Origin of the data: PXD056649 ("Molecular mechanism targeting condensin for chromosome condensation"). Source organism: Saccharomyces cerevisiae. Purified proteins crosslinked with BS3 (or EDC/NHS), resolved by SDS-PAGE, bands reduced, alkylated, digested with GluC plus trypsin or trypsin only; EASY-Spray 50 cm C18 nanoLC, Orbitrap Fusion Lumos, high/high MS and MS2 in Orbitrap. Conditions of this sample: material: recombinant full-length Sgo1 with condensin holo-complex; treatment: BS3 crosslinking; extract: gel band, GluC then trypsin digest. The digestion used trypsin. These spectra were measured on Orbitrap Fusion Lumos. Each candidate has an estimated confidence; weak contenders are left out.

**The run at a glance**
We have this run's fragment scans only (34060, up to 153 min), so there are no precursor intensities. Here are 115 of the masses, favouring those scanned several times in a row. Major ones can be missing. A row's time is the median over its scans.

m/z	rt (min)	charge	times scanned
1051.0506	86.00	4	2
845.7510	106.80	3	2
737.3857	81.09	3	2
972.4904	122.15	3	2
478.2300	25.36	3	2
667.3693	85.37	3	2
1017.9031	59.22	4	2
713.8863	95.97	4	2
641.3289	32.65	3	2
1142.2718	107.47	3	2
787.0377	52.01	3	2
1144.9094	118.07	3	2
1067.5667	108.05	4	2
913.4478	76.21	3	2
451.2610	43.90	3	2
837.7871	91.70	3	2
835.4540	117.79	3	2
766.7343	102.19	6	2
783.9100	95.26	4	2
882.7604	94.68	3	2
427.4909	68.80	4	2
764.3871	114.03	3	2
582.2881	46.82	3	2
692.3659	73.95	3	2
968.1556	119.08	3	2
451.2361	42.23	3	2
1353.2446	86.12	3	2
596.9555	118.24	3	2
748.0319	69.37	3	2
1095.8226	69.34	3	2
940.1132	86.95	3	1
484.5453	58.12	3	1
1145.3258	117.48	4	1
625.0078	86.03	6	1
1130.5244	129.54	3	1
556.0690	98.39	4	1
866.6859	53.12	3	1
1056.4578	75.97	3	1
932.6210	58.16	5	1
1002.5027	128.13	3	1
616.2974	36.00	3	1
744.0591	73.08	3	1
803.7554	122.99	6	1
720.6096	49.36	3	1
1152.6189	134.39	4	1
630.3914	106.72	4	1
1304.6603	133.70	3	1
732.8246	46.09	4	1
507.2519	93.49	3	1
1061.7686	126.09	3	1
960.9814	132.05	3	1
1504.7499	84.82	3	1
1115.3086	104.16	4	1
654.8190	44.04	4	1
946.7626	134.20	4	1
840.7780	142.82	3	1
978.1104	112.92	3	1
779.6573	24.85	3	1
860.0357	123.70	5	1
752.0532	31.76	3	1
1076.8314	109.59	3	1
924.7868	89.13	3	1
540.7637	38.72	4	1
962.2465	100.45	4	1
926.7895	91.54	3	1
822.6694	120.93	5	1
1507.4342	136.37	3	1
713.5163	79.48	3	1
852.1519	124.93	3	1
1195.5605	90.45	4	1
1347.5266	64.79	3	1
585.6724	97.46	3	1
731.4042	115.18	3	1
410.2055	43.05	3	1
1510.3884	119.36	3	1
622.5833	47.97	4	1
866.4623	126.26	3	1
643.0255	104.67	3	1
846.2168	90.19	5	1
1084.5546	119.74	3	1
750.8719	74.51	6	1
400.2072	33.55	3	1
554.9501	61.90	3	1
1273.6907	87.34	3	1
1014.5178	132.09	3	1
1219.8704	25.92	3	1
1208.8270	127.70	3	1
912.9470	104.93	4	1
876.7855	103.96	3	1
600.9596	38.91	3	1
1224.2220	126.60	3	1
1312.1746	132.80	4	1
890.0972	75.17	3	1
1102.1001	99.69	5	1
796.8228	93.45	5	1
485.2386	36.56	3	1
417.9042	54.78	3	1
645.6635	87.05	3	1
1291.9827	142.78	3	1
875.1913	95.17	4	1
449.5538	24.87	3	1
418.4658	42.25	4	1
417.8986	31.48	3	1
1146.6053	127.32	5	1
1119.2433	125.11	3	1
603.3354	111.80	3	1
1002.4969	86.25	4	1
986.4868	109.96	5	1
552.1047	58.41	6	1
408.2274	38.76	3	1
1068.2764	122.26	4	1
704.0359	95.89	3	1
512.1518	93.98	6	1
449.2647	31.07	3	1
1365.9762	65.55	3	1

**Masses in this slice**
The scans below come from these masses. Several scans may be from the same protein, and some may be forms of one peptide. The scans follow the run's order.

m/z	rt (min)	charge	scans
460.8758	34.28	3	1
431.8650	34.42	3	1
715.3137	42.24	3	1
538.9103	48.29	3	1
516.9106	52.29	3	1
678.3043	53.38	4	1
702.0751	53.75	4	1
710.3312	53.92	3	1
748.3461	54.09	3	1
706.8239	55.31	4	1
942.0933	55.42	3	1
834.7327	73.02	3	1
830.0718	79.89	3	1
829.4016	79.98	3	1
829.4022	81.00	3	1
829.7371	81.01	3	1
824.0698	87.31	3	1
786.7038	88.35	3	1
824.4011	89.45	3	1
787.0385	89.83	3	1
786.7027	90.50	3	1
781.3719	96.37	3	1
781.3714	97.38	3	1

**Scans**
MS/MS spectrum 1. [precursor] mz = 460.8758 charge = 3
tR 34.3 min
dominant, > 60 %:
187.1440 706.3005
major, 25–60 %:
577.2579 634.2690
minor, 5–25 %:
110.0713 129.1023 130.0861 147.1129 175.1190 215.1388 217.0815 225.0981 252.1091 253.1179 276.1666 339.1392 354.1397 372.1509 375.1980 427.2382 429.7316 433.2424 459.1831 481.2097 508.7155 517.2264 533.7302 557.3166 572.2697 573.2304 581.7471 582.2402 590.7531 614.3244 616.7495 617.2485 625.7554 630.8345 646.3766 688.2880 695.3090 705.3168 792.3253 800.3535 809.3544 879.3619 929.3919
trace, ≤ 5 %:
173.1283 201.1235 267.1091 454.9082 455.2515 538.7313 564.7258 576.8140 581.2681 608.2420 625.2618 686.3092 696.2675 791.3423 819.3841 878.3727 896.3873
Match: LSNHENNLSHES - very high
Interpreted peaks:
  110.0713 immonium H
  173.1283 a2
  201.1235 b2
  217.0815 y2-H2O
  339.1392 internal SNH
  354.1397 y3-H2O
  372.1509 y3
  459.1831 y4
  533.7302 y9++
  572.2697 y5
  581.2681 b5
  581.7471 y10-H2O++
  582.2402 y10-NH3++
  590.7531 y10++
  625.2618 y11-H2O++
  625.7554 y11-NH3++
  634.2690 y11++
  686.3092 y6
  695.3090 b6
  791.3423 b7-H2O
  792.3253 b7-NH3
  800.3535 y7
  809.3544 b7
  929.3919 y8

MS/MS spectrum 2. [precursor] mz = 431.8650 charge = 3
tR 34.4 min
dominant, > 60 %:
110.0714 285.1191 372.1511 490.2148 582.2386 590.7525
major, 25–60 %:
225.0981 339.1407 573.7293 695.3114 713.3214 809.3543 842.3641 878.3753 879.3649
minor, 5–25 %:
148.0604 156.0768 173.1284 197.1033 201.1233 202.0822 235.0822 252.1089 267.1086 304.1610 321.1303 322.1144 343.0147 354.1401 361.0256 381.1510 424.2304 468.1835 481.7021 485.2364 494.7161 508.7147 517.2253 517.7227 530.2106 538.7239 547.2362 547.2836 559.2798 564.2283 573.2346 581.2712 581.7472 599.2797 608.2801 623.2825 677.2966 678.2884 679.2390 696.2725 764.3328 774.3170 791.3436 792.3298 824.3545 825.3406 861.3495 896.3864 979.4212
Compared with scan 1, this peptide measures about 87.03 Da lighter. The peaks in common include scan 1's b2, b5, b6 and b7. Moved by the same mass: that scan's y3 to 285.1191 (y2 here), y4 to 372.1511 (y3 here), y5 to 485.2364 (y4 here), y6 to 599.2797 (y5 here), y7 to 713.3214 (y6 here).
Match: LSNHENNLSHE - very high
Interpreted peaks:
  110.0714 immonium H
  148.0604 y1
  173.1284 a2
  197.1033 internal SH-CO
  201.1233 b2
  202.0822 internal SN
  225.0981 internal SH
  252.1089 internal NH
  267.1086 y2-H2O
  285.1191 y2
  321.1303 internal SNH-H2O
  339.1407 internal SNH
  354.1401 y3-H2O
  372.1511 y3
  381.1510 internal NHE
  468.1835 internal SNHE
  481.7021 y8-NH3++
  485.2364 y4
  490.2148 y8++
  538.7239 y9-NH3++
  547.2362 y9++
  581.2712 b5
  581.7472 y10-H2O++
  582.2386 y10-NH3++
  590.7525 y10++
  599.2797 y5
  677.2966 b6-H2O
  678.2884 b6-NH3
  695.3114 b6
  713.3214 y6
  791.3436 b7-H2O
  792.3298 b7-NH3
  809.3543 b7
  824.3545 y7-H2O
  825.3406 y7-NH3
  842.3641 y7
  979.4212 y8

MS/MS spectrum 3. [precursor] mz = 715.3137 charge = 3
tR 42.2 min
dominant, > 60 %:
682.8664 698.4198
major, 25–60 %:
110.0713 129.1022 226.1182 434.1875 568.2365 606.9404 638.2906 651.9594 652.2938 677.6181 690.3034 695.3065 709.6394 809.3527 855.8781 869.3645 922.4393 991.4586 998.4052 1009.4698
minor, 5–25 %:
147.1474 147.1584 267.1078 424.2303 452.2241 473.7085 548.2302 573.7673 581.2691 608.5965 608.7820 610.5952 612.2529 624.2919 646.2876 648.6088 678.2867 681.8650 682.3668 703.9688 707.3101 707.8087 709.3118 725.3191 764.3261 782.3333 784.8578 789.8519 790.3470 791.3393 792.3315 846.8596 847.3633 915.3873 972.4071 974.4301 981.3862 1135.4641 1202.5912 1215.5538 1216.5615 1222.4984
Against scan 1, the neutral mass is about 763.31 Da heavier. The peaks in common include scan 1's b5, b6 and b7. Shifted by that mass, divided by the ion's charge: scan 1's y3 to 1135.4641 (y10 here), y4 to 1222.4984 (y11 here), y9++ to 915.3873 (y16++ here), y10++ to 972.4071 (y17++ here).
Match: LSNHENNLSHESSFNKDDG - very high
Interpreted peaks:
  110.0713 immonium H
  267.1078 internal HE
  424.2303 a4
  434.1875 y4
  452.2241 b4
  548.2302 y5
  568.2365 y10++
  573.7673 b10++
  581.2691 b5
  610.5952 y16+++
  638.2906 b11++
  648.6088 y17+++
  677.6181 y18+++
  678.2867 b6-NH3
  695.3065 b6
  709.3118 precursor-H2O+++
  709.6394 precursor-NH3+++
  725.3191 b13++
  764.3261 y7-H2O
  782.3333 y7
  789.8519 b14-H2O++
  790.3470 b14-NH3++
  791.3393 b7-H2O
  792.3315 b7-NH3
  809.3527 b7
  846.8596 y15++
  847.3633 b15-NH3++
  855.8781 b15++
  869.3645 y8
  915.3873 y16++
  922.4393 b8
  972.4071 y17++
  981.3862 y9-NH3
  991.4586 b9-H2O
  998.4052 y9
  1009.4698 b9
  1135.4641 y10
  1222.4984 y11

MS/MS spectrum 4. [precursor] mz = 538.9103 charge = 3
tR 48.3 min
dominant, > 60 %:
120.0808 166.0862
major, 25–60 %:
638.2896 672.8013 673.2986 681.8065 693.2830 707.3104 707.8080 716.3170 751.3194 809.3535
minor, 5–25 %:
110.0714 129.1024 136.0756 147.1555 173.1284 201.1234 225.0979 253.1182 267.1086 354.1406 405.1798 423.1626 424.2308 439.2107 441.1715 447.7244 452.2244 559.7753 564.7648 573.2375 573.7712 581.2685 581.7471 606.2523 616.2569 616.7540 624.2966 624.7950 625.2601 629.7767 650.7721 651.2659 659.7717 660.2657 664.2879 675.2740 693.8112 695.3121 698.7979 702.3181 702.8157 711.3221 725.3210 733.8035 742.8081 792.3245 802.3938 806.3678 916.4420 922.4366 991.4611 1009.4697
Compared with scan 1, this peptide measures about 234.10 Da heavier. Recurring here: that scan's b2, b5, b6 and b7. Shifted by that mass, divided by the ion's charge: scan 1's y3 to 606.2523 (y5 here), y4 to 693.2830 (y6 here), y5 to 806.3678 (y7 here), y10++ to 707.8080 (y12++ here), y11++ to 751.3194 (y13++ here).
Match: LSNHENNLSHESSF - very high
Interpreted peaks:
  110.0714 immonium H
  120.0808 immonium F
  166.0862 y1
  173.1284 a2
  201.1234 b2
  225.0979 internal SH
  253.1182 y2
  267.1086 internal HE
  354.1406 internal SHE
  405.1798 b7++
  424.2308 a4
  441.1715 internal SHES
  452.2244 b4
  564.7648 b10-H2O++
  573.7712 b10++
  581.2685 b5
  606.2523 y5
  629.7767 b11-NH3++
  638.2896 b11++
  672.8013 b12-H2O++
  673.2986 b12-NH3++
  675.2740 y6-H2O
  681.8065 b12++
  693.2830 y6
  695.3121 b6
  698.7979 y12-H2O++
  707.8080 y12++
  716.3170 b13-H2O++
  725.3210 b13++
  742.8081 y13-NH3++
  751.3194 y13++
  792.3245 b7-NH3
  806.3678 y7
  809.3535 b7
  922.4366 b8
  991.4611 b9-H2O
  1009.4697 b9

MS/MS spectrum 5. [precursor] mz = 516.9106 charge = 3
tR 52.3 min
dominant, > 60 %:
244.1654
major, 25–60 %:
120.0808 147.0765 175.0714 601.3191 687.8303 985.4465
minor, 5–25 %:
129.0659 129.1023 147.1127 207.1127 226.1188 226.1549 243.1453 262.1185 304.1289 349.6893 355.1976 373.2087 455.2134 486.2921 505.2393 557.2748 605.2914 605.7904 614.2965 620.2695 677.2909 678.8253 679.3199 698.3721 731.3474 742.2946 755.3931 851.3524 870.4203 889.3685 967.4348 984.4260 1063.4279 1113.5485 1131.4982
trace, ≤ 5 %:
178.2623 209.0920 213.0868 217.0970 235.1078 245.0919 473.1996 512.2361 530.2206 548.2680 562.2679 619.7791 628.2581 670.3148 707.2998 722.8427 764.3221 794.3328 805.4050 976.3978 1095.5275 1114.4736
Match: SSFNKDDGPDLEPK - very high
Interpreted peaks:
  120.0808 immonium F
  129.1023 y1-H2O
  147.0765 a2
  147.1127 y1
  175.0714 b2
  207.1127 internal SF-CO
  213.0868 internal PD
  217.0970 internal SF-H2O
  226.1549 y2-H2O
  235.1078 internal SF
  243.1453 internal NK
  244.1654 y2
  262.1185 internal FN
  304.1289 b3-H2O
  349.6893 y6++
  355.1976 y3-H2O
  373.2087 y3
  455.2134 internal PDLE
  473.1996 internal NKDD
  486.2921 y4
  505.2393 internal FNKD
  548.2680 y10-H2O++
  557.2748 y10++
  601.3191 y5
  605.2914 y11-H2O++
  605.7904 y11-H2O++ M+1
  614.2965 y11++
  678.8253 y12-H2O++
  679.3199 y12-NH3++
  687.8303 y12++
  698.3721 y6
  731.3474 y13++
  755.3931 y7
  794.3328 b7
  851.3524 b8
  870.4203 y8
  967.4348 y9-H2O
  985.4465 y9
  1063.4279 b10
  1095.5275 y10-H2O
  1113.5485 y10

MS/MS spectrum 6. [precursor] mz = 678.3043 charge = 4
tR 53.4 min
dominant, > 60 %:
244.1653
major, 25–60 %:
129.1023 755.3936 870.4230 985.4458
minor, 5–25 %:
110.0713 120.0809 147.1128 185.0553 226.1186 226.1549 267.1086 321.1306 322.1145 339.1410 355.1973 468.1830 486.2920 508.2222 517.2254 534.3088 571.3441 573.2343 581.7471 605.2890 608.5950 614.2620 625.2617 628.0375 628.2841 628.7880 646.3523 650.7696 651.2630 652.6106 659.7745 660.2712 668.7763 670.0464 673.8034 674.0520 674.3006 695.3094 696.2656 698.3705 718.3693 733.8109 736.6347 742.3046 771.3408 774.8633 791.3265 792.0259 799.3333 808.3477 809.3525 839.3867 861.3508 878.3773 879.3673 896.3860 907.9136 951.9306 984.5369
Relative to scan 5, the neutral mass is about 1161.48 Da heavier. Shared peaks include scan 5's y1, y2, y4, y6, y7, y8 and y9.
Match: SNHENNLSHESSFNKDDGPDLEPK - very high
Interpreted peaks:
  110.0713 immonium H
  120.0809 immonium F
  129.1023 y1-H2O
  147.1128 y1
  185.0553 b2-NH3
  226.1549 y2-H2O
  244.1653 y2
  267.1086 internal HE
  321.1306 b3-H2O
  322.1145 b3-NH3
  339.1410 b3
  355.1973 y3-H2O
  468.1830 b4
  486.2920 y4
  508.2222 b9-H2O++
  517.2254 b9++
  573.2343 b10-NH3++
  581.7471 b10++
  605.2890 y11-H2O++
  614.2620 b16+++
  625.2617 b11++
  628.0375 y22++++
  628.2841 y22++++ M+1
  652.6106 b17+++
  659.7745 b12-H2O++
  660.2712 b12-NH3++
  668.7763 b12++
  673.8034 precursor-H2O++++
  674.0520 precursor-NH3++++
  674.3006 precursor-NH3++++ M+1
  696.2656 b6
  698.3705 y6
  755.3936 y7
  774.8633 y14++
  799.3333 b14++
  809.3525 b7
  839.3867 y15++
  870.4230 y8
  878.3773 b8-H2O
  896.3860 b8
  907.9136 y16++
  985.4458 y9

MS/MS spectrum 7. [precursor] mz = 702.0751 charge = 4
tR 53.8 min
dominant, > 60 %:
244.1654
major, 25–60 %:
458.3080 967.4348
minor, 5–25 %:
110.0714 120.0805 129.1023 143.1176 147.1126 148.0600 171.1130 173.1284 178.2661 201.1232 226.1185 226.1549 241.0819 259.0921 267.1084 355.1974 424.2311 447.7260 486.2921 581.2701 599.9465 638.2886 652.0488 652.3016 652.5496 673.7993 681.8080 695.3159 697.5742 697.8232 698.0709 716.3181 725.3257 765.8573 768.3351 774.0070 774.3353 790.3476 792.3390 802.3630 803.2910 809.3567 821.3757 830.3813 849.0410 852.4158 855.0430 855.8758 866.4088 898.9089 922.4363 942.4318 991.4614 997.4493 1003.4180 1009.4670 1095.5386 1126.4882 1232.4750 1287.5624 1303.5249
Match: LSNHENNLSHESSFNKDD(-h2o)GPDLEPK - very low; or LSNHENNLSHESSFNKDDGPD(-h2o)LEPK - very low; or LSNHENNLSHESSFNKDDGPDLE(-h2o)PK - very low
Interpreted peaks, assuming the first:
  110.0714 immonium H
  120.0805 immonium F
  129.1023 y1-H2O
  147.1126 y1
  173.1284 a2
  201.1232 b2
  226.1549 y2-H2O
  244.1654 y2
  267.1084 internal HE
  355.1974 y3-H2O
  486.2921 y4
  581.2701 b5
  638.2886 b11++
  652.0488 y23++++
  652.3016 y23++++ M+1
  652.5496 y23++++ M+2
  673.7993 y24++++
  681.8080 b12++
  695.3159 b6
  697.5742 precursor-H2O++++
  697.8232 precursor-NH3++++
  698.0709 precursor-NH3++++ M+1
  716.3181 b13-H2O++
  725.3257 b13++
  765.8573 y14++
  774.0070 b21+++
  774.3353 b21+++ M+1
  790.3476 b14-NH3++
  792.3390 b7-NH3
  809.3567 b7
  821.3757 y15-H2O++
  830.3813 y15++
  852.4158 y8
  855.8758 b15++
  898.9089 y16++
  922.4363 b8
  942.4318 y17++
  967.4348 y9
  991.4614 b9-H2O
  1009.4670 b9
  1095.5386 y10

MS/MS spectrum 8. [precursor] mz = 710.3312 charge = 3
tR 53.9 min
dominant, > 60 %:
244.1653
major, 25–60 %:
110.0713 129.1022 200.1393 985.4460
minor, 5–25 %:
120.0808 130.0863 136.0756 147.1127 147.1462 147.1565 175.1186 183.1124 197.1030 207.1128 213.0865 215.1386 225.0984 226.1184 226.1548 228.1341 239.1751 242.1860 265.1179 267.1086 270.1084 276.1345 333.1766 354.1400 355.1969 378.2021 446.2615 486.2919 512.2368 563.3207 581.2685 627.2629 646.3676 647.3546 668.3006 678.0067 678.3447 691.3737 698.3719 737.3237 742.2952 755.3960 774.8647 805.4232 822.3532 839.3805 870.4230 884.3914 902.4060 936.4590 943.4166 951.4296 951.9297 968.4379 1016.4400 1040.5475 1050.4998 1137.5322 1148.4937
Relative to scan 5, the neutral mass is about 580.26 Da heavier. Recurring here: scan 5's y1, y2, y4, y6, y7, y8 and y9.
Match: NLSHESSFNKDDGPDLEPK - very high
Interpreted peaks:
  110.0713 immonium H
  120.0808 immonium F
  129.1022 y1-H2O
  130.0863 y1-NH3
  147.1127 y1
  197.1030 internal SH-CO
  200.1393 a2
  213.0865 internal PD
  225.0984 internal SH
  226.1548 y2-H2O
  228.1341 b2
  244.1653 y2
  267.1086 internal HE
  270.1084 internal DGP
  354.1400 internal SHE
  355.1969 y3-H2O
  378.2021 y7++
  486.2919 y4
  581.2685 b5
  668.3006 b6
  698.3719 y6
  737.3237 b7-H2O
  755.3960 y7
  774.8647 y14++
  822.3532 b15++
  839.3805 y15++
  870.4230 y8
  884.3914 b8-H2O
  902.4060 b8
  943.4166 b17++
  951.4296 y17++
  951.9297 y17++ M+1
  985.4460 y9
  1016.4400 b9

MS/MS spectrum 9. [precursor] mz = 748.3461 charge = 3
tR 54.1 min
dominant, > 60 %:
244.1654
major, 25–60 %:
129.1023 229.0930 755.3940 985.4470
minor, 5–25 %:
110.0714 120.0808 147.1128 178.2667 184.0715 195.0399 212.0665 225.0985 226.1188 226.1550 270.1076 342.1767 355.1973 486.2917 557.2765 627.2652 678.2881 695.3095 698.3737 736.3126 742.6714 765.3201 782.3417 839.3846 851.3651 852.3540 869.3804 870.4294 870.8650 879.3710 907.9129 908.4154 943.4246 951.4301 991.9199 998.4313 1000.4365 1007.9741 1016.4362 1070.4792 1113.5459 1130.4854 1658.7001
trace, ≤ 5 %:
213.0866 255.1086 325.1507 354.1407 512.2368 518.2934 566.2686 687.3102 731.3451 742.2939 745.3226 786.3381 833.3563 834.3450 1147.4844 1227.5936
Relative to scan 8, this peptide measures about 114.04 Da heavier. The peaks in common include scan 8's y2, y4, y6, y7, y8, y9, y15++ and y17++. Moved by the same mass: that scan's b2 to 342.1767 (b3 here), b5 to 695.3095 (b6 here), b6 to 782.3417 (b7 here), b8 to 1016.4362 (b9 here), b9 to 1130.4854 (b10 here).
Match: NNLSHESSFNKDDGPDLEPK - very high
Interpreted peaks:
  110.0714 immonium H
  120.0808 immonium F
  129.1023 y1-H2O
  147.1128 y1
  212.0665 b2-NH3
  213.0866 internal PD
  225.0985 internal SH
  226.1550 y2-H2O
  229.0930 b2
  244.1654 y2
  270.1076 internal DGP
  325.1507 b3-NH3
  342.1767 b3
  354.1407 internal SHE
  355.1973 y3-H2O
  486.2917 y4
  557.2765 y10++
  566.2686 b5
  678.2881 b6-NH3
  687.3102 b12++
  695.3095 b6
  698.3737 y6
  731.3451 y13++
  736.3126 b13-NH3++
  742.6714 precursor-NH3+++
  755.3940 y7
  765.3201 b7-NH3
  782.3417 b7
  839.3846 y15++
  851.3651 b8-H2O
  852.3540 b8-NH3
  869.3804 b8
  870.4294 y8
  870.8650 b16-NH3++
  879.3710 b16++
  907.9129 y16++
  908.4154 y16++ M+1
  951.4301 y17++
  985.4470 y9
  991.9199 b18-NH3++
  998.4313 b9-H2O
  1000.4365 b18++
  1007.9741 y18++
  1016.4362 b9
  1113.5459 y10
  1130.4854 b10
  1227.5936 y11

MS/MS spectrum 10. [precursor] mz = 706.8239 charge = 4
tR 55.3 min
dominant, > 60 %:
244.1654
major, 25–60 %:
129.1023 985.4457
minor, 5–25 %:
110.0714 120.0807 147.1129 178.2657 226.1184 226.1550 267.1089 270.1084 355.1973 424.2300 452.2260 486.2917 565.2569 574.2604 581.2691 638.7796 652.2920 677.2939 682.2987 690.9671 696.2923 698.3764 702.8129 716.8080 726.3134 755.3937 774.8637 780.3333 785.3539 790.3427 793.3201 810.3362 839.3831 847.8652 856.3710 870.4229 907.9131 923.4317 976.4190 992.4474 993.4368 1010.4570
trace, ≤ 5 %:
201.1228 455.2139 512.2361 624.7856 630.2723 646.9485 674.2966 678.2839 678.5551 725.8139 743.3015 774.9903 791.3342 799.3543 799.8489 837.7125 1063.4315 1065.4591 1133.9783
Against scan 6, this peptide measures about 114.08 Da heavier. Shared peaks include scan 6's y4, y6, y7, y8, y9, y14++, y15++ and y16++. Moved by the same mass, divided by the ion's charge: that scan's b6 to 810.3362 (b7 here), b7 to 923.4317 (b8 here), b8 to 1010.4570 (b9 here), b9++ to 574.2604 (b10++ here), b10++ to 638.7796 (b11++ here).
Match: LSNHEN(deam)NLSHESSFNKDDGPDLEPK - moderate; or LSNHENN(deam)LSHESSFNKDDGPDLEPK - very low
Interpreted peaks, assuming the first:
  110.0714 immonium H
  120.0807 immonium F
  129.1023 y1-H2O
  147.1129 y1
  201.1228 b2
  226.1550 y2-H2O
  244.1654 y2
  267.1089 internal HE
  270.1084 internal DGP
  355.1973 y3-H2O
  424.2300 a4
  452.2260 b4
  455.2139 internal PDLE
  486.2917 y4
  565.2569 b10-H2O++
  574.2604 b10++
  581.2691 b5
  630.2723 b11-NH3++
  638.7796 b11++
  652.2920 b17+++
  678.2839 b6-H2O
  678.5551 y24++++
  682.2987 b12++
  696.2923 b6
  698.3764 y6
  716.8080 b13-H2O++
  725.8139 b13++
  726.3134 b13++ M+1
  755.3937 y7
  774.8637 y14++
  780.3333 b21+++
  790.3427 b14-H2O++
  793.3201 b7-NH3
  799.3543 b14++
  799.8489 b14++ M+1
  810.3362 b7
  839.3831 y15++
  847.8652 b15-NH3++
  856.3710 b15++
  870.4229 y8
  907.9131 y16++
  923.4317 b8
  985.4457 y9
  992.4474 b9-H2O
  993.4368 b9-NH3
  1010.4570 b9

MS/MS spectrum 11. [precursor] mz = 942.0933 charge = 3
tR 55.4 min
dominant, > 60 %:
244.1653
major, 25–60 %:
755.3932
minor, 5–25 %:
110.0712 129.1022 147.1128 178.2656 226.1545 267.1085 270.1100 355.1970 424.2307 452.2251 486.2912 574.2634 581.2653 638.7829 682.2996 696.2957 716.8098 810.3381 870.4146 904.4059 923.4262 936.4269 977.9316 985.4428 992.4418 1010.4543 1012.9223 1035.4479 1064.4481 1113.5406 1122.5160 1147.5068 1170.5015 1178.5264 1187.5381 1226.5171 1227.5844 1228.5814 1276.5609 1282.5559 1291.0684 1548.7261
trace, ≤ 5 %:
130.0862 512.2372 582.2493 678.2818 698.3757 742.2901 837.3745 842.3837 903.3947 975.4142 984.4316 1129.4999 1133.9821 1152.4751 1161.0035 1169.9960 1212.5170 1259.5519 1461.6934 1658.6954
Compared with scan 6, this peptide measures about 114.07 Da heavier. Shared peaks include scan 6's y1, y2, y4, y6, y7, y8 and y9. Moved by the same mass, divided by the ion's charge: scan 6's b6 to 810.3381 (b7 here), b7 to 923.4262 (b8 here), b8 to 1010.4543 (b9 here), b9++ to 574.2634 (b10++ here), b10++ to 638.7829 (b11++ here).
Match: LSNHEN(deam)NLSHESSFNKDDGPDLEPK - high; or LSNHENN(deam)LSHESSFNKDDGPDLEPK - very low
Interpreted peaks, assuming the first:
  110.0712 immonium H
  129.1022 y1-H2O
  130.0862 y1-NH3
  147.1128 y1
  226.1545 y2-H2O
  244.1653 y2
  267.1085 internal HE
  270.1100 internal DGP
  355.1970 y3-H2O
  424.2307 a4
  452.2251 b4
  486.2912 y4
  574.2634 b10++
  581.2653 b5
  638.7829 b11++
  678.2818 b6-H2O
  682.2996 b12++
  696.2957 b6
  698.3757 y6
  716.8098 b13-H2O++
  755.3932 y7
  810.3381 b7
  837.3745 y22+++
  870.4146 y8
  904.4059 y24+++
  923.4262 b8
  936.4269 precursor-NH3+++
  977.9316 b17++
  985.4428 y9
  992.4418 b9-H2O
  1010.4543 b9
  1035.4479 b18++
  1113.5406 y10
  1122.5160 y20++
  1129.4999 b10-H2O
  1147.5068 b10
  1161.0035 b21-H2O++
  1169.9960 b21++
  1170.5015 b21++ M+1
  1178.5264 y21-NH3++
  1226.5171 b22++
  1227.5844 y11
  1228.5814 y11 M+1
  1259.5519 b11-NH3
  1276.5609 b11
  1282.5559 b23-NH3++
  1291.0684 b23++
  1461.6934 y13
  1548.7261 y14

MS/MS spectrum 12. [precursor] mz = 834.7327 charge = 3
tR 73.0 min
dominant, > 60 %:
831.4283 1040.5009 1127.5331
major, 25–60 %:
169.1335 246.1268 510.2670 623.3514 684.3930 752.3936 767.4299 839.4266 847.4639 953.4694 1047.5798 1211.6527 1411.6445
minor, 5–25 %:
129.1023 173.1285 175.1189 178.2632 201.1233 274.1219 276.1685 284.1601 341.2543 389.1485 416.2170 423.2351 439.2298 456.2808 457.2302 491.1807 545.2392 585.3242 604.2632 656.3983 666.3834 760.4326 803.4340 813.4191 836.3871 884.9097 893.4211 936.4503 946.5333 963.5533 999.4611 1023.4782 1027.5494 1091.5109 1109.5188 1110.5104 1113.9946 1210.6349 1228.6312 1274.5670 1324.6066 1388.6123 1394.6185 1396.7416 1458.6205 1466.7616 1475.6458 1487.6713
Match: KVIDEVM(ox)PVSNM(ox)SSNSEISFTR - very high
Interpreted peaks:
  173.1285 internal IS-CO
  175.1189 y1
  201.1233 internal IS
  276.1685 y2
  284.1601 b5-H2O++
  341.2543 b3
  416.2170 b7++
  423.2351 y3
  456.2808 b4
  457.2302 internal VIDE
  491.1807 internal DEVM(ox)
  510.2670 y4
  545.2392 internal PVSNM(ox)
  585.3242 b5
  623.3514 y5
  656.3983 a6
  666.3834 b6-H2O
  684.3930 b6
  752.3936 y6
  767.4299 b7-CH4SO
  803.4340 a7
  813.4191 b7-H2O
  831.4283 b7
  836.3871 y15++
  839.4266 y7
  936.4503 y8-NH3
  953.4694 y8
  963.5533 b9-CH4SO
  1023.4782 y9-NH3
  1027.5494 b9
  1040.5009 y9
  1109.5188 y10-H2O
  1110.5104 y10-NH3
  1127.5331 y10
  1228.6312 b11
  1274.5670 y11
  1324.6066 y12-CH4SO
  1388.6123 y12
  1411.6445 y13-CH4SO
  1458.6205 y13-NH3
  1475.6458 y13

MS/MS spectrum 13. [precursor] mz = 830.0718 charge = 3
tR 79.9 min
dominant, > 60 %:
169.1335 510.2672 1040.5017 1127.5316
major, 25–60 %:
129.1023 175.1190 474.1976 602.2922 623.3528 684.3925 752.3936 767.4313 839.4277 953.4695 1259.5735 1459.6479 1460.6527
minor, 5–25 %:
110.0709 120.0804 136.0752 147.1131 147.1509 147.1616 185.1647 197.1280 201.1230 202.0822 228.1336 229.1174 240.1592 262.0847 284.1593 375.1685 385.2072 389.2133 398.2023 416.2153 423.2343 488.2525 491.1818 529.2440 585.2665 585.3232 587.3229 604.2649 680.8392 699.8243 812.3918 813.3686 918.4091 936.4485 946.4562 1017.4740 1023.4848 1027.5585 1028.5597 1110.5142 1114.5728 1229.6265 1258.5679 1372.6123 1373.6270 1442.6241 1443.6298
Match: KVIDEVM(ox)PVSNMSSNSEISFTR at M+2 - very high
Interpreted peaks:
  120.0804 immonium F
  169.1335 internal PV-CO
  175.1190 y1
  197.1280 internal PV
  201.1230 internal IS
  202.0822 internal SN
  229.1174 internal ID
  284.1593 b5-H2O++
  398.2023 internal PVSN
  416.2153 b7++
  423.2343 y3
  491.1818 internal DEVM(ox)
  510.2672 y4
  529.2440 internal PVSNM
  585.3232 b5
  623.3528 y5
  684.3925 b6
  752.3936 y6
  767.4313 b7-CH4SO
  839.4277 y7
  936.4485 y8-NH3
  953.4695 y8
  1023.4848 y9-NH3
  1027.5585 b9
  1028.5597 b9 M+1
  1040.5017 y9
  1110.5142 y10-NH3
  1114.5728 b10
  1127.5316 y10
  1258.5679 y11
  1259.5735 y11 M+1
  1372.6123 y12
  1373.6270 y12 M+1
  1442.6241 y13-NH3
  1443.6298 y13-NH3 M+1
  1459.6479 y13
  1460.6527 y13 M+1

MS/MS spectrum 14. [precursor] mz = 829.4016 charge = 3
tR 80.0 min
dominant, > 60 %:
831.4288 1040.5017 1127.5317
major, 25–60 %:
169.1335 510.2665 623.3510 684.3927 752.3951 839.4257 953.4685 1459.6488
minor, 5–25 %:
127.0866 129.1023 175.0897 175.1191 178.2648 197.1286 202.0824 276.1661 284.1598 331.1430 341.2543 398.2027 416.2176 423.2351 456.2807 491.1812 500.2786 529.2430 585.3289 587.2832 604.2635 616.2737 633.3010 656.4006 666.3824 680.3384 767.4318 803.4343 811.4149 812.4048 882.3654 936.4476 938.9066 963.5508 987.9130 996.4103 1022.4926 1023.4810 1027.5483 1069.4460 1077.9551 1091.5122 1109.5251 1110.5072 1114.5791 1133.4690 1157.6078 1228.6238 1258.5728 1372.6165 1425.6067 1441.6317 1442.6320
Against scan 12, this peptide measures about 15.99 Da lighter. Shared peaks include scan 12's y3, y4, y5, y6, y7, y8, y9 and y10. Moved by the same mass: that scan's y11 to 1258.5728, y12 to 1372.6165, y13 to 1459.6488.
Match: KVIDEVM(ox)PVSNMSSNSEISFTR - very high
Interpreted peaks:
  169.1335 internal PV-CO
  175.1191 y1
  197.1286 internal PV
  202.0824 internal SN
  276.1661 y2
  284.1598 b5-H2O++
  341.2543 b3
  398.2027 internal PVSN
  416.2176 b7++
  423.2351 y3
  456.2807 b4
  491.1812 internal DEVM(ox)
  510.2665 y4
  529.2430 internal PVSNM
  585.3289 b5
  616.2737 internal PVSNMS
  623.3510 y5
  656.4006 a6
  666.3824 b6-H2O
  680.3384 b12++
  684.3927 b6
  752.3951 y6
  767.4318 b7-CH4SO
  803.4343 a7
  831.4288 b7
  839.4257 y7
  936.4476 y8-NH3
  953.4685 y8
  963.5508 b9-CH4SO
  1022.4926 y9-H2O
  1023.4810 y9-NH3
  1027.5483 b9
  1040.5017 y9
  1109.5251 y10-H2O
  1110.5072 y10-NH3
  1114.5791 b10
  1127.5317 y10
  1228.6238 b11
  1258.5728 y11
  1372.6165 y12
  1441.6317 y13-H2O
  1442.6320 y13-NH3
  1459.6488 y13

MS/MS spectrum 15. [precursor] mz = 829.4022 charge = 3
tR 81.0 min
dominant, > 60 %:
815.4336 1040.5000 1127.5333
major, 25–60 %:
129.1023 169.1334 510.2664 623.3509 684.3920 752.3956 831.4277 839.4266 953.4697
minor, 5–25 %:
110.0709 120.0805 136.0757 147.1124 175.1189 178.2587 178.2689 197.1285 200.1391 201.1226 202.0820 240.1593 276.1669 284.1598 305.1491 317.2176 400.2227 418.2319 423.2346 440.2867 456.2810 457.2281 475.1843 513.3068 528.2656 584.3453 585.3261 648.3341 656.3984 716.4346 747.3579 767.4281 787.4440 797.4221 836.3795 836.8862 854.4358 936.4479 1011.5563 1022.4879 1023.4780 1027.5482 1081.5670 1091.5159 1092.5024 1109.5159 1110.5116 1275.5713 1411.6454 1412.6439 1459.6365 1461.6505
Same precursor as scan 14. A modification may sit on another residue here, which would move the fragments between the two sites. Shared peaks include scan 14's y3, y4, y5, y6, y7, y8, y9 and y10.
Match: KVIDEVMPVSNM(ox)SSNSEISFTR - high
Interpreted peaks:
  120.0805 immonium F
  169.1334 internal PV-CO
  175.1189 y1
  197.1285 internal PV
  201.1226 internal IS
  202.0820 internal SN
  276.1669 y2
  284.1598 b5-H2O++
  423.2346 y3
  456.2810 b4
  457.2281 internal VIDE
  475.1843 internal DEVM
  510.2664 y4
  585.3261 b5
  623.3509 y5
  656.3984 a6
  684.3920 b6
  752.3956 y6
  797.4221 b7-H2O
  815.4336 b7
  836.3795 y15++
  836.8862 y15++ M+1
  839.4266 y7
  936.4479 y8-NH3
  953.4697 y8
  1011.5563 b9
  1022.4879 y9-H2O
  1023.4780 y9-NH3
  1040.5000 y9
  1081.5670 b10-NH3
  1109.5159 y10-H2O
  1110.5116 y10-NH3
  1127.5333 y10
  1411.6454 y13-CH4SO
  1412.6439 y13-CH4SO M+1

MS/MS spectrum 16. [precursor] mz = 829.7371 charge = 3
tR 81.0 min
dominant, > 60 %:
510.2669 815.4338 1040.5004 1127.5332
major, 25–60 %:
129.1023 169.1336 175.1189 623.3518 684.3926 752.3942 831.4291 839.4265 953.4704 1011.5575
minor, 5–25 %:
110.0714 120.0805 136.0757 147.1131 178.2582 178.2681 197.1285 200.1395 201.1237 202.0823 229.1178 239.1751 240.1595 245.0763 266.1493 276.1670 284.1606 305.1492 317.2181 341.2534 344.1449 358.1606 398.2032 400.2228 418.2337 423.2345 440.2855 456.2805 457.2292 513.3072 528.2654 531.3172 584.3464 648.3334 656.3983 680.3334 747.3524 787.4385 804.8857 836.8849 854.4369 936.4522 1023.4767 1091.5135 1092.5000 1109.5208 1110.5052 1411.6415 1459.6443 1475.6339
Match: KVIDEVMPVSNM(ox)SSNSEISFTR at M+1 - high; or KVIDEVM(ox)PVSNMSSNSEISFTR at M+1 - very low
Interpreted peaks, assuming the first:
  120.0805 immonium F
  169.1336 internal PV-CO
  175.1189 y1
  197.1285 internal PV
  201.1237 internal IS
  202.0823 internal SN
  229.1178 internal ID
  245.0763 internal DE
  276.1670 y2
  284.1606 b5-H2O++
  341.2534 b3
  344.1449 internal DEV
  358.1606 internal IDE
  398.2032 internal PVSN
  423.2345 y3
  456.2805 b4
  457.2292 internal VIDE
  510.2669 y4
  623.3518 y5
  656.3983 a6
  680.3334 b12++
  684.3926 b6
  752.3942 y6
  787.4385 a7
  815.4338 b7
  839.4265 y7
  953.4704 y8
  1011.5575 b9
  1023.4767 y9-NH3
  1040.5004 y9
  1109.5208 y10-H2O
  1110.5052 y10-NH3
  1127.5332 y10
  1411.6415 y13-CH4SO
  1475.6339 y13

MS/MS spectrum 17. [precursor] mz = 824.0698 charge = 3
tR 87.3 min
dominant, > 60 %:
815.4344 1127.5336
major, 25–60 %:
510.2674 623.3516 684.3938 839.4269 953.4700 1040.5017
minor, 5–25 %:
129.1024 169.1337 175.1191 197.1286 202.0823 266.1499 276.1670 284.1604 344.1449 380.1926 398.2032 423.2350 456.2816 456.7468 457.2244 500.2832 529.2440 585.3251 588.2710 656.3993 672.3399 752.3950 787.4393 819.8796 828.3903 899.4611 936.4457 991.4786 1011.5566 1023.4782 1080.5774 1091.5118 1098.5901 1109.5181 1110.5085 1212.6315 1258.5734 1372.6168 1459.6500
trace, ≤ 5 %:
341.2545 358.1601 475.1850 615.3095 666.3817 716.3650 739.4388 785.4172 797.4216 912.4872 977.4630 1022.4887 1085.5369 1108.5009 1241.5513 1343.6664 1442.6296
Compared with scan 14, the neutral mass is about 16.00 Da lighter. Shared peaks include scan 14's y6, y7, y8, y9, y10, y11, y12 and y13. Shifted by that mass, divided by the ion's charge: that scan's b7 to 815.4344, b9 to 1011.5566, b10 to 1098.5901, b11 to 1212.6315, b12++ to 672.3399.
Match: KVIDEVMPVSNMSSNSEISFTR - very high
Interpreted peaks:
  169.1337 internal PV-CO
  175.1191 y1
  197.1286 internal PV
  202.0823 internal SN
  276.1670 y2
  284.1604 b5-H2O++
  341.2545 b3
  344.1449 internal DEV
  358.1601 internal IDE
  398.2032 internal PVSN
  423.2350 y3
  456.2816 b4
  456.7468 b8++
  475.1850 internal DEVM
  510.2674 y4
  529.2440 internal PVSNM
  585.3251 b5
  623.3516 y5
  656.3993 a6
  666.3817 b6-H2O
  672.3399 b12++
  684.3938 b6
  752.3950 y6
  787.4393 a7
  797.4216 b7-H2O
  815.4344 b7
  819.8796 y15-NH3++
  828.3903 y15++
  839.4269 y7
  912.4872 b8
  936.4457 y8-NH3
  953.4700 y8
  1011.5566 b9
  1022.4887 y9-H2O
  1023.4782 y9-NH3
  1040.5017 y9
  1080.5774 b10-H2O
  1098.5901 b10
  1109.5181 y10-H2O
  1110.5085 y10-NH3
  1127.5336 y10
  1212.6315 b11
  1241.5513 y11-NH3
  1258.5734 y11
  1343.6664 b12
  1372.6168 y12
  1442.6296 y13-NH3
  1459.6500 y13

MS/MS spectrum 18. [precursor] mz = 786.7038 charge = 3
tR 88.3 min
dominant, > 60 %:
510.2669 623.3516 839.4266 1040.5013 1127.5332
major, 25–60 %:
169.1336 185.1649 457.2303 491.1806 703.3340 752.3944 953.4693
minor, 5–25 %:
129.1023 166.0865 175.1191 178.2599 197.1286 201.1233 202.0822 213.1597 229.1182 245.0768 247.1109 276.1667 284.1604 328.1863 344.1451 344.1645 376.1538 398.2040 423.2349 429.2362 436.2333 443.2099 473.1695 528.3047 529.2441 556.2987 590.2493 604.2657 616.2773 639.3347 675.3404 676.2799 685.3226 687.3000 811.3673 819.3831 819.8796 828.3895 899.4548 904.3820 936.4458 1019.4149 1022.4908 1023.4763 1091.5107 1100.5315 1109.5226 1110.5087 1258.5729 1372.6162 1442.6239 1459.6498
Relative to scan 14, the neutral mass is about 128.09 Da lighter. The peaks in common include that scan's y6, y7, y8, y9, y10, y11, y12 and y13. Moved by the same mass: scan 14's b3 to 213.1597 (b2 here), b4 to 328.1863 (b3 here), b5 to 457.2303 (b4 here), b6 to 556.2987 (b5 here), b7 to 703.3340 (b6 here).
Match: VIDEVM(ox)PVSNMSSNSEISFTR - very high
Interpreted peaks:
  169.1336 internal PV-CO
  175.1191 y1
  185.1649 a2
  197.1286 internal PV
  201.1233 internal IS
  202.0822 internal SN
  213.1597 b2
  229.1182 internal ID
  245.0768 internal DE
  247.1109 internal VM(ox)
  276.1667 y2
  284.1604 internal PVS
  328.1863 b3
  344.1451 internal DEV
  344.1645 internal VM(ox)P
  376.1538 internal EVM(ox)
  398.2040 internal PVSN
  423.2349 y3
  429.2362 a4
  457.2303 b4
  491.1806 internal DEVM(ox)
  510.2669 y4
  528.3047 a5
  529.2441 internal PVSNM
  556.2987 b5
  616.2773 internal PVSNMS
  623.3516 y5
  639.3347 b6-CH4SO
  675.3404 a6
  685.3226 b6-H2O
  703.3340 b6
  752.3944 y6
  819.3831 y15-H2O++
  819.8796 y15-NH3++
  828.3895 y15++
  839.4266 y7
  899.4548 b8
  936.4458 y8-NH3
  953.4693 y8
  1022.4908 y9-H2O
  1023.4763 y9-NH3
  1040.5013 y9
  1100.5315 b10
  1109.5226 y10-H2O
  1110.5087 y10-NH3
  1127.5332 y10
  1258.5729 y11
  1372.6162 y12
  1442.6239 y13-NH3
  1459.6498 y13

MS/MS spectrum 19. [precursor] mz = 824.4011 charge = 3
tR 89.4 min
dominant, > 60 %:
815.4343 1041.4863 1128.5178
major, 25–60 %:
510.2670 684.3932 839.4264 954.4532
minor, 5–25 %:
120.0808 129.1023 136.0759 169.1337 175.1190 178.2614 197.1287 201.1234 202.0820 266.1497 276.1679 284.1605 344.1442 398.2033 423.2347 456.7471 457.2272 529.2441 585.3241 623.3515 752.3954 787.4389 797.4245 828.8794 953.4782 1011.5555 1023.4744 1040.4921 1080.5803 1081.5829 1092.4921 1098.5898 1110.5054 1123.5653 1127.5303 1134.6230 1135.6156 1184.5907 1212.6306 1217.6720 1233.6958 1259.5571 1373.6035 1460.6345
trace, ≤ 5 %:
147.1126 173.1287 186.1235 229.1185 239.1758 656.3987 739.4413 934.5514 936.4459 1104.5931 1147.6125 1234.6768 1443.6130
Compared with scan 17, this peptide measures about 0.99 Da heavier. The peaks in common include scan 17's b11, y1, y2, y3, y4, y5, y6 and y7. Shifted by that mass: that scan's y8 to 954.4532, y9 to 1041.4863, y10 to 1128.5178, y11 to 1259.5571, y12 to 1373.6035.
Match: KVIDEVMPVSNMSSN(deam)SEISFTR - very high
Interpreted peaks:
  120.0808 immonium F
  169.1337 internal PV-CO
  173.1287 internal IS-CO
  175.1190 y1
  197.1287 internal PV
  201.1234 internal IS
  202.0820 internal SN
  229.1185 internal ID
  276.1679 y2
  284.1605 b5-H2O++
  344.1442 internal DEV
  398.2033 internal PVSN
  423.2347 y3
  456.7471 b8++
  457.2272 internal VIDE
  510.2670 y4
  529.2441 internal PVSNM
  585.3241 b5
  623.3515 y5
  656.3987 a6
  684.3932 b6
  752.3954 y6
  787.4389 a7
  797.4245 b7-H2O
  815.4343 b7
  828.8794 y15++
  839.4264 y7
  936.4459 y8-H2O
  954.4532 y8
  1011.5555 b9
  1023.4744 y9-H2O
  1041.4863 y9
  1080.5803 b10-H2O
  1081.5829 b10-H2O M+1
  1098.5898 b10
  1110.5054 y10-H2O
  1128.5178 y10
  1212.6306 b11
  1259.5571 y11
  1373.6035 y12
  1443.6130 y13-NH3
  1460.6345 y13

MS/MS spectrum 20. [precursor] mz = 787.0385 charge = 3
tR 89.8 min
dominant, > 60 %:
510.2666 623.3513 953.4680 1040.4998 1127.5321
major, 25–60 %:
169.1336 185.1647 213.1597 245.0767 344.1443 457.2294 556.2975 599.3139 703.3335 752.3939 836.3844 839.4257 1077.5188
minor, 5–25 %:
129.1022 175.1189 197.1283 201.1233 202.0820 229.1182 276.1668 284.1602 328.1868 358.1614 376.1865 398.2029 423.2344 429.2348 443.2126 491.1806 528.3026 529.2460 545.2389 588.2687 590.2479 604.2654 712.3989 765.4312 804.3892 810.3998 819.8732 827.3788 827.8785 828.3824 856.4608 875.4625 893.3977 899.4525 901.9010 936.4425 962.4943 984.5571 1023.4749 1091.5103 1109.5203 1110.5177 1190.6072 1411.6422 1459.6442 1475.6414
Match: VIDEVM(ox)PVSNMSSNSEISFTR at M+1 - very high
Interpreted peaks:
  169.1336 internal PV-CO
  175.1189 y1
  185.1647 a2
  197.1283 internal PV
  201.1233 internal IS
  202.0820 internal SN
  213.1597 b2
  229.1182 internal ID
  245.0767 internal DE
  276.1668 y2
  284.1602 internal PVS
  328.1868 b3
  344.1443 internal DEV
  358.1614 internal IDE
  398.2029 internal PVSN
  423.2344 y3
  429.2348 a4
  457.2294 b4
  491.1806 internal DEVM(ox)
  510.2666 y4
  528.3026 a5
  529.2460 internal PVSNM
  556.2975 b5
  623.3513 y5
  703.3335 b6
  752.3939 y6
  819.8732 y15-NH3++
  828.3824 y15++
  839.4257 y7
  893.3977 y16-NH3++
  899.4525 b8
  901.9010 y16++
  936.4425 y8-NH3
  953.4680 y8
  1023.4749 y9-NH3
  1040.4998 y9
  1109.5203 y10-H2O
  1110.5177 y10-H2O M+1
  1127.5321 y10
  1459.6442 y13

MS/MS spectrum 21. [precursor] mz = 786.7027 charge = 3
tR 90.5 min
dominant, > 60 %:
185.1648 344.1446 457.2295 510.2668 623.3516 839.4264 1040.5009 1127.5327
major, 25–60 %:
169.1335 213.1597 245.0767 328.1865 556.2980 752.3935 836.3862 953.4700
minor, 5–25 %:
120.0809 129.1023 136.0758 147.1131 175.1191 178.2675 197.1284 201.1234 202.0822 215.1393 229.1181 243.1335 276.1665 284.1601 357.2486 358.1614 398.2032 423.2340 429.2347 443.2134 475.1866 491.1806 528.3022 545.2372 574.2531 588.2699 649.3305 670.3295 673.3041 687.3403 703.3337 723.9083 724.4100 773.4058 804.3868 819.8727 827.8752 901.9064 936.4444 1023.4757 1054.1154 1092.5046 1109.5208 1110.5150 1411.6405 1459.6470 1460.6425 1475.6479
The same precursor as scan 18, but 2 min later. A modification may sit on another residue here, which would move the fragments between the two sites. Shared peaks include scan 18's y3, y4, y5, y6, y7, y8, y9 and y10.
Match: VIDEVMPVSNM(ox)SSNSEISFTR - high
Interpreted peaks:
  120.0809 immonium F
  169.1335 internal PV-CO
  175.1191 y1
  185.1648 a2
  197.1284 internal PV
  201.1234 internal IS
  202.0822 internal SN
  213.1597 b2
  215.1393 internal EI-CO
  229.1181 internal ID
  243.1335 internal EI
  245.0767 internal DE
  276.1665 y2
  284.1601 internal PVS
  328.1865 b3
  344.1446 internal DEV
  358.1614 internal IDE
  398.2032 internal PVSN
  423.2340 y3
  429.2347 a4
  457.2295 b4
  475.1866 internal DEVM
  510.2668 y4
  528.3022 a5
  545.2372 internal PVSNM(ox)
  556.2980 b5
  623.3516 y5
  687.3403 b6
  752.3935 y6
  804.3868 y15-CH4SO++
  827.8752 y15-NH3++
  836.3862 y15++
  839.4264 y7
  901.9064 y16++
  936.4444 y8-NH3
  953.4700 y8
  1023.4757 y9-NH3
  1040.5009 y9
  1109.5208 y10-H2O
  1110.5150 y10-NH3
  1127.5327 y10
  1411.6405 y13-CH4SO
  1475.6479 y13

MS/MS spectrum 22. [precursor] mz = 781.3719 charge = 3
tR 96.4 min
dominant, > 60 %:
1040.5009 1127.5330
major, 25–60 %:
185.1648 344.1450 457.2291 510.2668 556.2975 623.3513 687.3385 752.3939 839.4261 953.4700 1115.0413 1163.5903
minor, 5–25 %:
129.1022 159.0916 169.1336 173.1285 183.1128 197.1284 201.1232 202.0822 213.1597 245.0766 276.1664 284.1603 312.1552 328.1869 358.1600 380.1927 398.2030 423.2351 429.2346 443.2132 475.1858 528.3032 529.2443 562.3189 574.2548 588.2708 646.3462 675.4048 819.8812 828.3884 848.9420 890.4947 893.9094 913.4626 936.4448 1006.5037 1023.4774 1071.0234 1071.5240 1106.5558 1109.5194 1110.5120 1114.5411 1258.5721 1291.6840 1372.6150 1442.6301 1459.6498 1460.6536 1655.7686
Relative to scan 21, the neutral mass is about 15.99 Da lighter. Recurring here: that scan's y3, y4, y5, y6, y7, y8, y9 and y10. Shifted by that mass, divided by the ion's charge: that scan's y13 to 1459.6498, y15++ to 828.3884, y16++ to 893.9094.
Match: VIDEVMPVSNMSSNSEISFTR - very high
Interpreted peaks:
  169.1336 internal PV-CO
  185.1648 a2
  197.1284 internal PV
  202.0822 internal SN
  213.1597 b2
  245.0766 internal DE
  276.1664 y2
  284.1603 internal PVS
  328.1869 b3
  344.1450 internal DEV
  358.1600 internal IDE
  398.2030 internal PVSN
  423.2351 y3
  429.2346 a4
  457.2291 b4
  475.1858 internal DEVM
  510.2668 y4
  528.3032 a5
  529.2443 internal PVSNM
  556.2975 b5
  623.3513 y5
  687.3385 b6
  752.3939 y6
  819.8812 y15-NH3++
  828.3884 y15++
  839.4261 y7
  893.9094 y16++
  936.4448 y8-NH3
  953.4700 y8
  1023.4774 y9-NH3
  1040.5009 y9
  1109.5194 y10-H2O
  1110.5120 y10-NH3
  1127.5330 y10
  1258.5721 y11
  1372.6150 y12
  1442.6301 y13-NH3
  1459.6498 y13
  1460.6536 y13 M+1
  1655.7686 y15
Likely co-fragmented peptide: LSEWEEYLKGSESQLNSTLK/3 at m/z 781.06, with b2 201.1232, y5 562.3189, y6 675.4048, y8 890.4947, y11 1163.5903, y12 1291.6840

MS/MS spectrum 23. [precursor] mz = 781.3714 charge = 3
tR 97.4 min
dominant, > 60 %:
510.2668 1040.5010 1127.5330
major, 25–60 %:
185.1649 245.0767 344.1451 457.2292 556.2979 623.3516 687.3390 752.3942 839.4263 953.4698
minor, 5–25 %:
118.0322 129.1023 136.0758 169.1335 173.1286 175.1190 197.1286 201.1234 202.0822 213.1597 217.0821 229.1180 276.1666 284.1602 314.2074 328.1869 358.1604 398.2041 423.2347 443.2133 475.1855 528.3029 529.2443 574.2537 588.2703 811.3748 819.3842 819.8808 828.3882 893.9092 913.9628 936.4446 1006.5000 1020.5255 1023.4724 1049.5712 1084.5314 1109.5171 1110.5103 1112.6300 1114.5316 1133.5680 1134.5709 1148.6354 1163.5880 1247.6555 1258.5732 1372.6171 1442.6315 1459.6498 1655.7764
The same precursor as scan 22. The peaks in common include scan 22's y9, y10, y11, y12, y13, y15, y15++ and y16++.
Match: VIDEVMPVSNMSSNSEISFTR - very high
Interpreted peaks:
  169.1335 internal PV-CO
  173.1286 internal IS-CO
  175.1190 y1
  185.1649 a2
  197.1286 internal PV
  201.1234 internal IS
  202.0822 internal SN
  213.1597 b2
  217.0821 internal SE
  229.1180 internal ID
  245.0767 internal DE
  276.1666 y2
  284.1602 internal PVS
  328.1869 b3
  344.1451 internal DEV
  358.1604 internal IDE
  398.2041 internal PVSN
  423.2347 y3
  457.2292 b4
  475.1855 internal DEVM
  510.2668 y4
  528.3029 a5
  529.2443 internal PVSNM
  556.2979 b5
  623.3516 y5
  687.3390 b6
  752.3942 y6
  819.3842 y15-H2O++
  819.8808 y15-NH3++
  828.3882 y15++
  839.4263 y7
  893.9092 y16++
  936.4446 y8-NH3
  953.4698 y8
  1023.4724 y9-NH3
  1040.5010 y9
  1084.5314 b10
  1109.5171 y10-H2O
  1110.5103 y10-NH3
  1127.5330 y10
  1258.5732 y11
  1372.6171 y12
  1442.6315 y13-NH3
  1459.6498 y13
  1655.7764 y15

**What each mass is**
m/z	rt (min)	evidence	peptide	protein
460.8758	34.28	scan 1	LSNHENNLSHES	SGO1
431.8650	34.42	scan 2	LSNHENNLSHE	SGO1
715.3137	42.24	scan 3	LSNHENNLSHESSFNKDDG	SGO1
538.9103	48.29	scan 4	LSNHENNLSHESSF	SGO1
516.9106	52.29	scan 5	SSFNKDDGPDLEPK	SGO1
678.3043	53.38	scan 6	SNHENNLSHESSFNKDDGPDLEPK	SGO1
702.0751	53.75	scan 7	LSNHENNLSHESSFNKDD(-h2o)GPDLEPK (site uncertain)	SGO1
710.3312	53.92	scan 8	NLSHESSFNKDDGPDLEPK	SGO1
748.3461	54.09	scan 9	NNLSHESSFNKDDGPDLEPK	SGO1
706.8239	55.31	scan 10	LSNHEN(deam)NLSHESSFNKDDGPDLEPK (site uncertain)	SGO1
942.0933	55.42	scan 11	LSNHEN(deam)NLSHESSFNKDDGPDLEPK (site uncertain)	SGO1
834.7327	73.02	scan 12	KVIDEVM(ox)PVSNM(ox)SSNSEISFTR	SGO1
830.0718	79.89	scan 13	KVIDEVM(ox)PVSNMSSNSEISFTR at M+2	SGO1
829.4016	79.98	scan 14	KVIDEVM(ox)PVSNMSSNSEISFTR	SGO1
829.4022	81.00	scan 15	KVIDEVMPVSNM(ox)SSNSEISFTR	SGO1
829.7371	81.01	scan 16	KVIDEVMPVSNM(ox)SSNSEISFTR at M+1 (site uncertain)	SGO1
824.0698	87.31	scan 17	KVIDEVMPVSNMSSNSEISFTR	SGO1
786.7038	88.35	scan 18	VIDEVM(ox)PVSNMSSNSEISFTR	SGO1
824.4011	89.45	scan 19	KVIDEVMPVSNMSSN(deam)SEISFTR	SGO1
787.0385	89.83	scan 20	VIDEVM(ox)PVSNMSSNSEISFTR at M+1	SGO1
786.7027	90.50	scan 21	VIDEVMPVSNM(ox)SSNSEISFTR	SGO1
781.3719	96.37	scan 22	VIDEVMPVSNMSSNSEISFTR	SGO1
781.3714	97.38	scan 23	VIDEVMPVSNMSSNSEISFTR	SGO1

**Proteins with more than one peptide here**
- Scans 1, 2, 3, 4, 5, 6, 7, 8, 9, 10, 11, 12, 13, 14, 15, 16, 17, 18, 19, 20, 21, 22 and 23: 11 peptides of Shugoshin (SGO1, Q08490). These scans cover residues 161-185 and 346-367 of its 590 residues.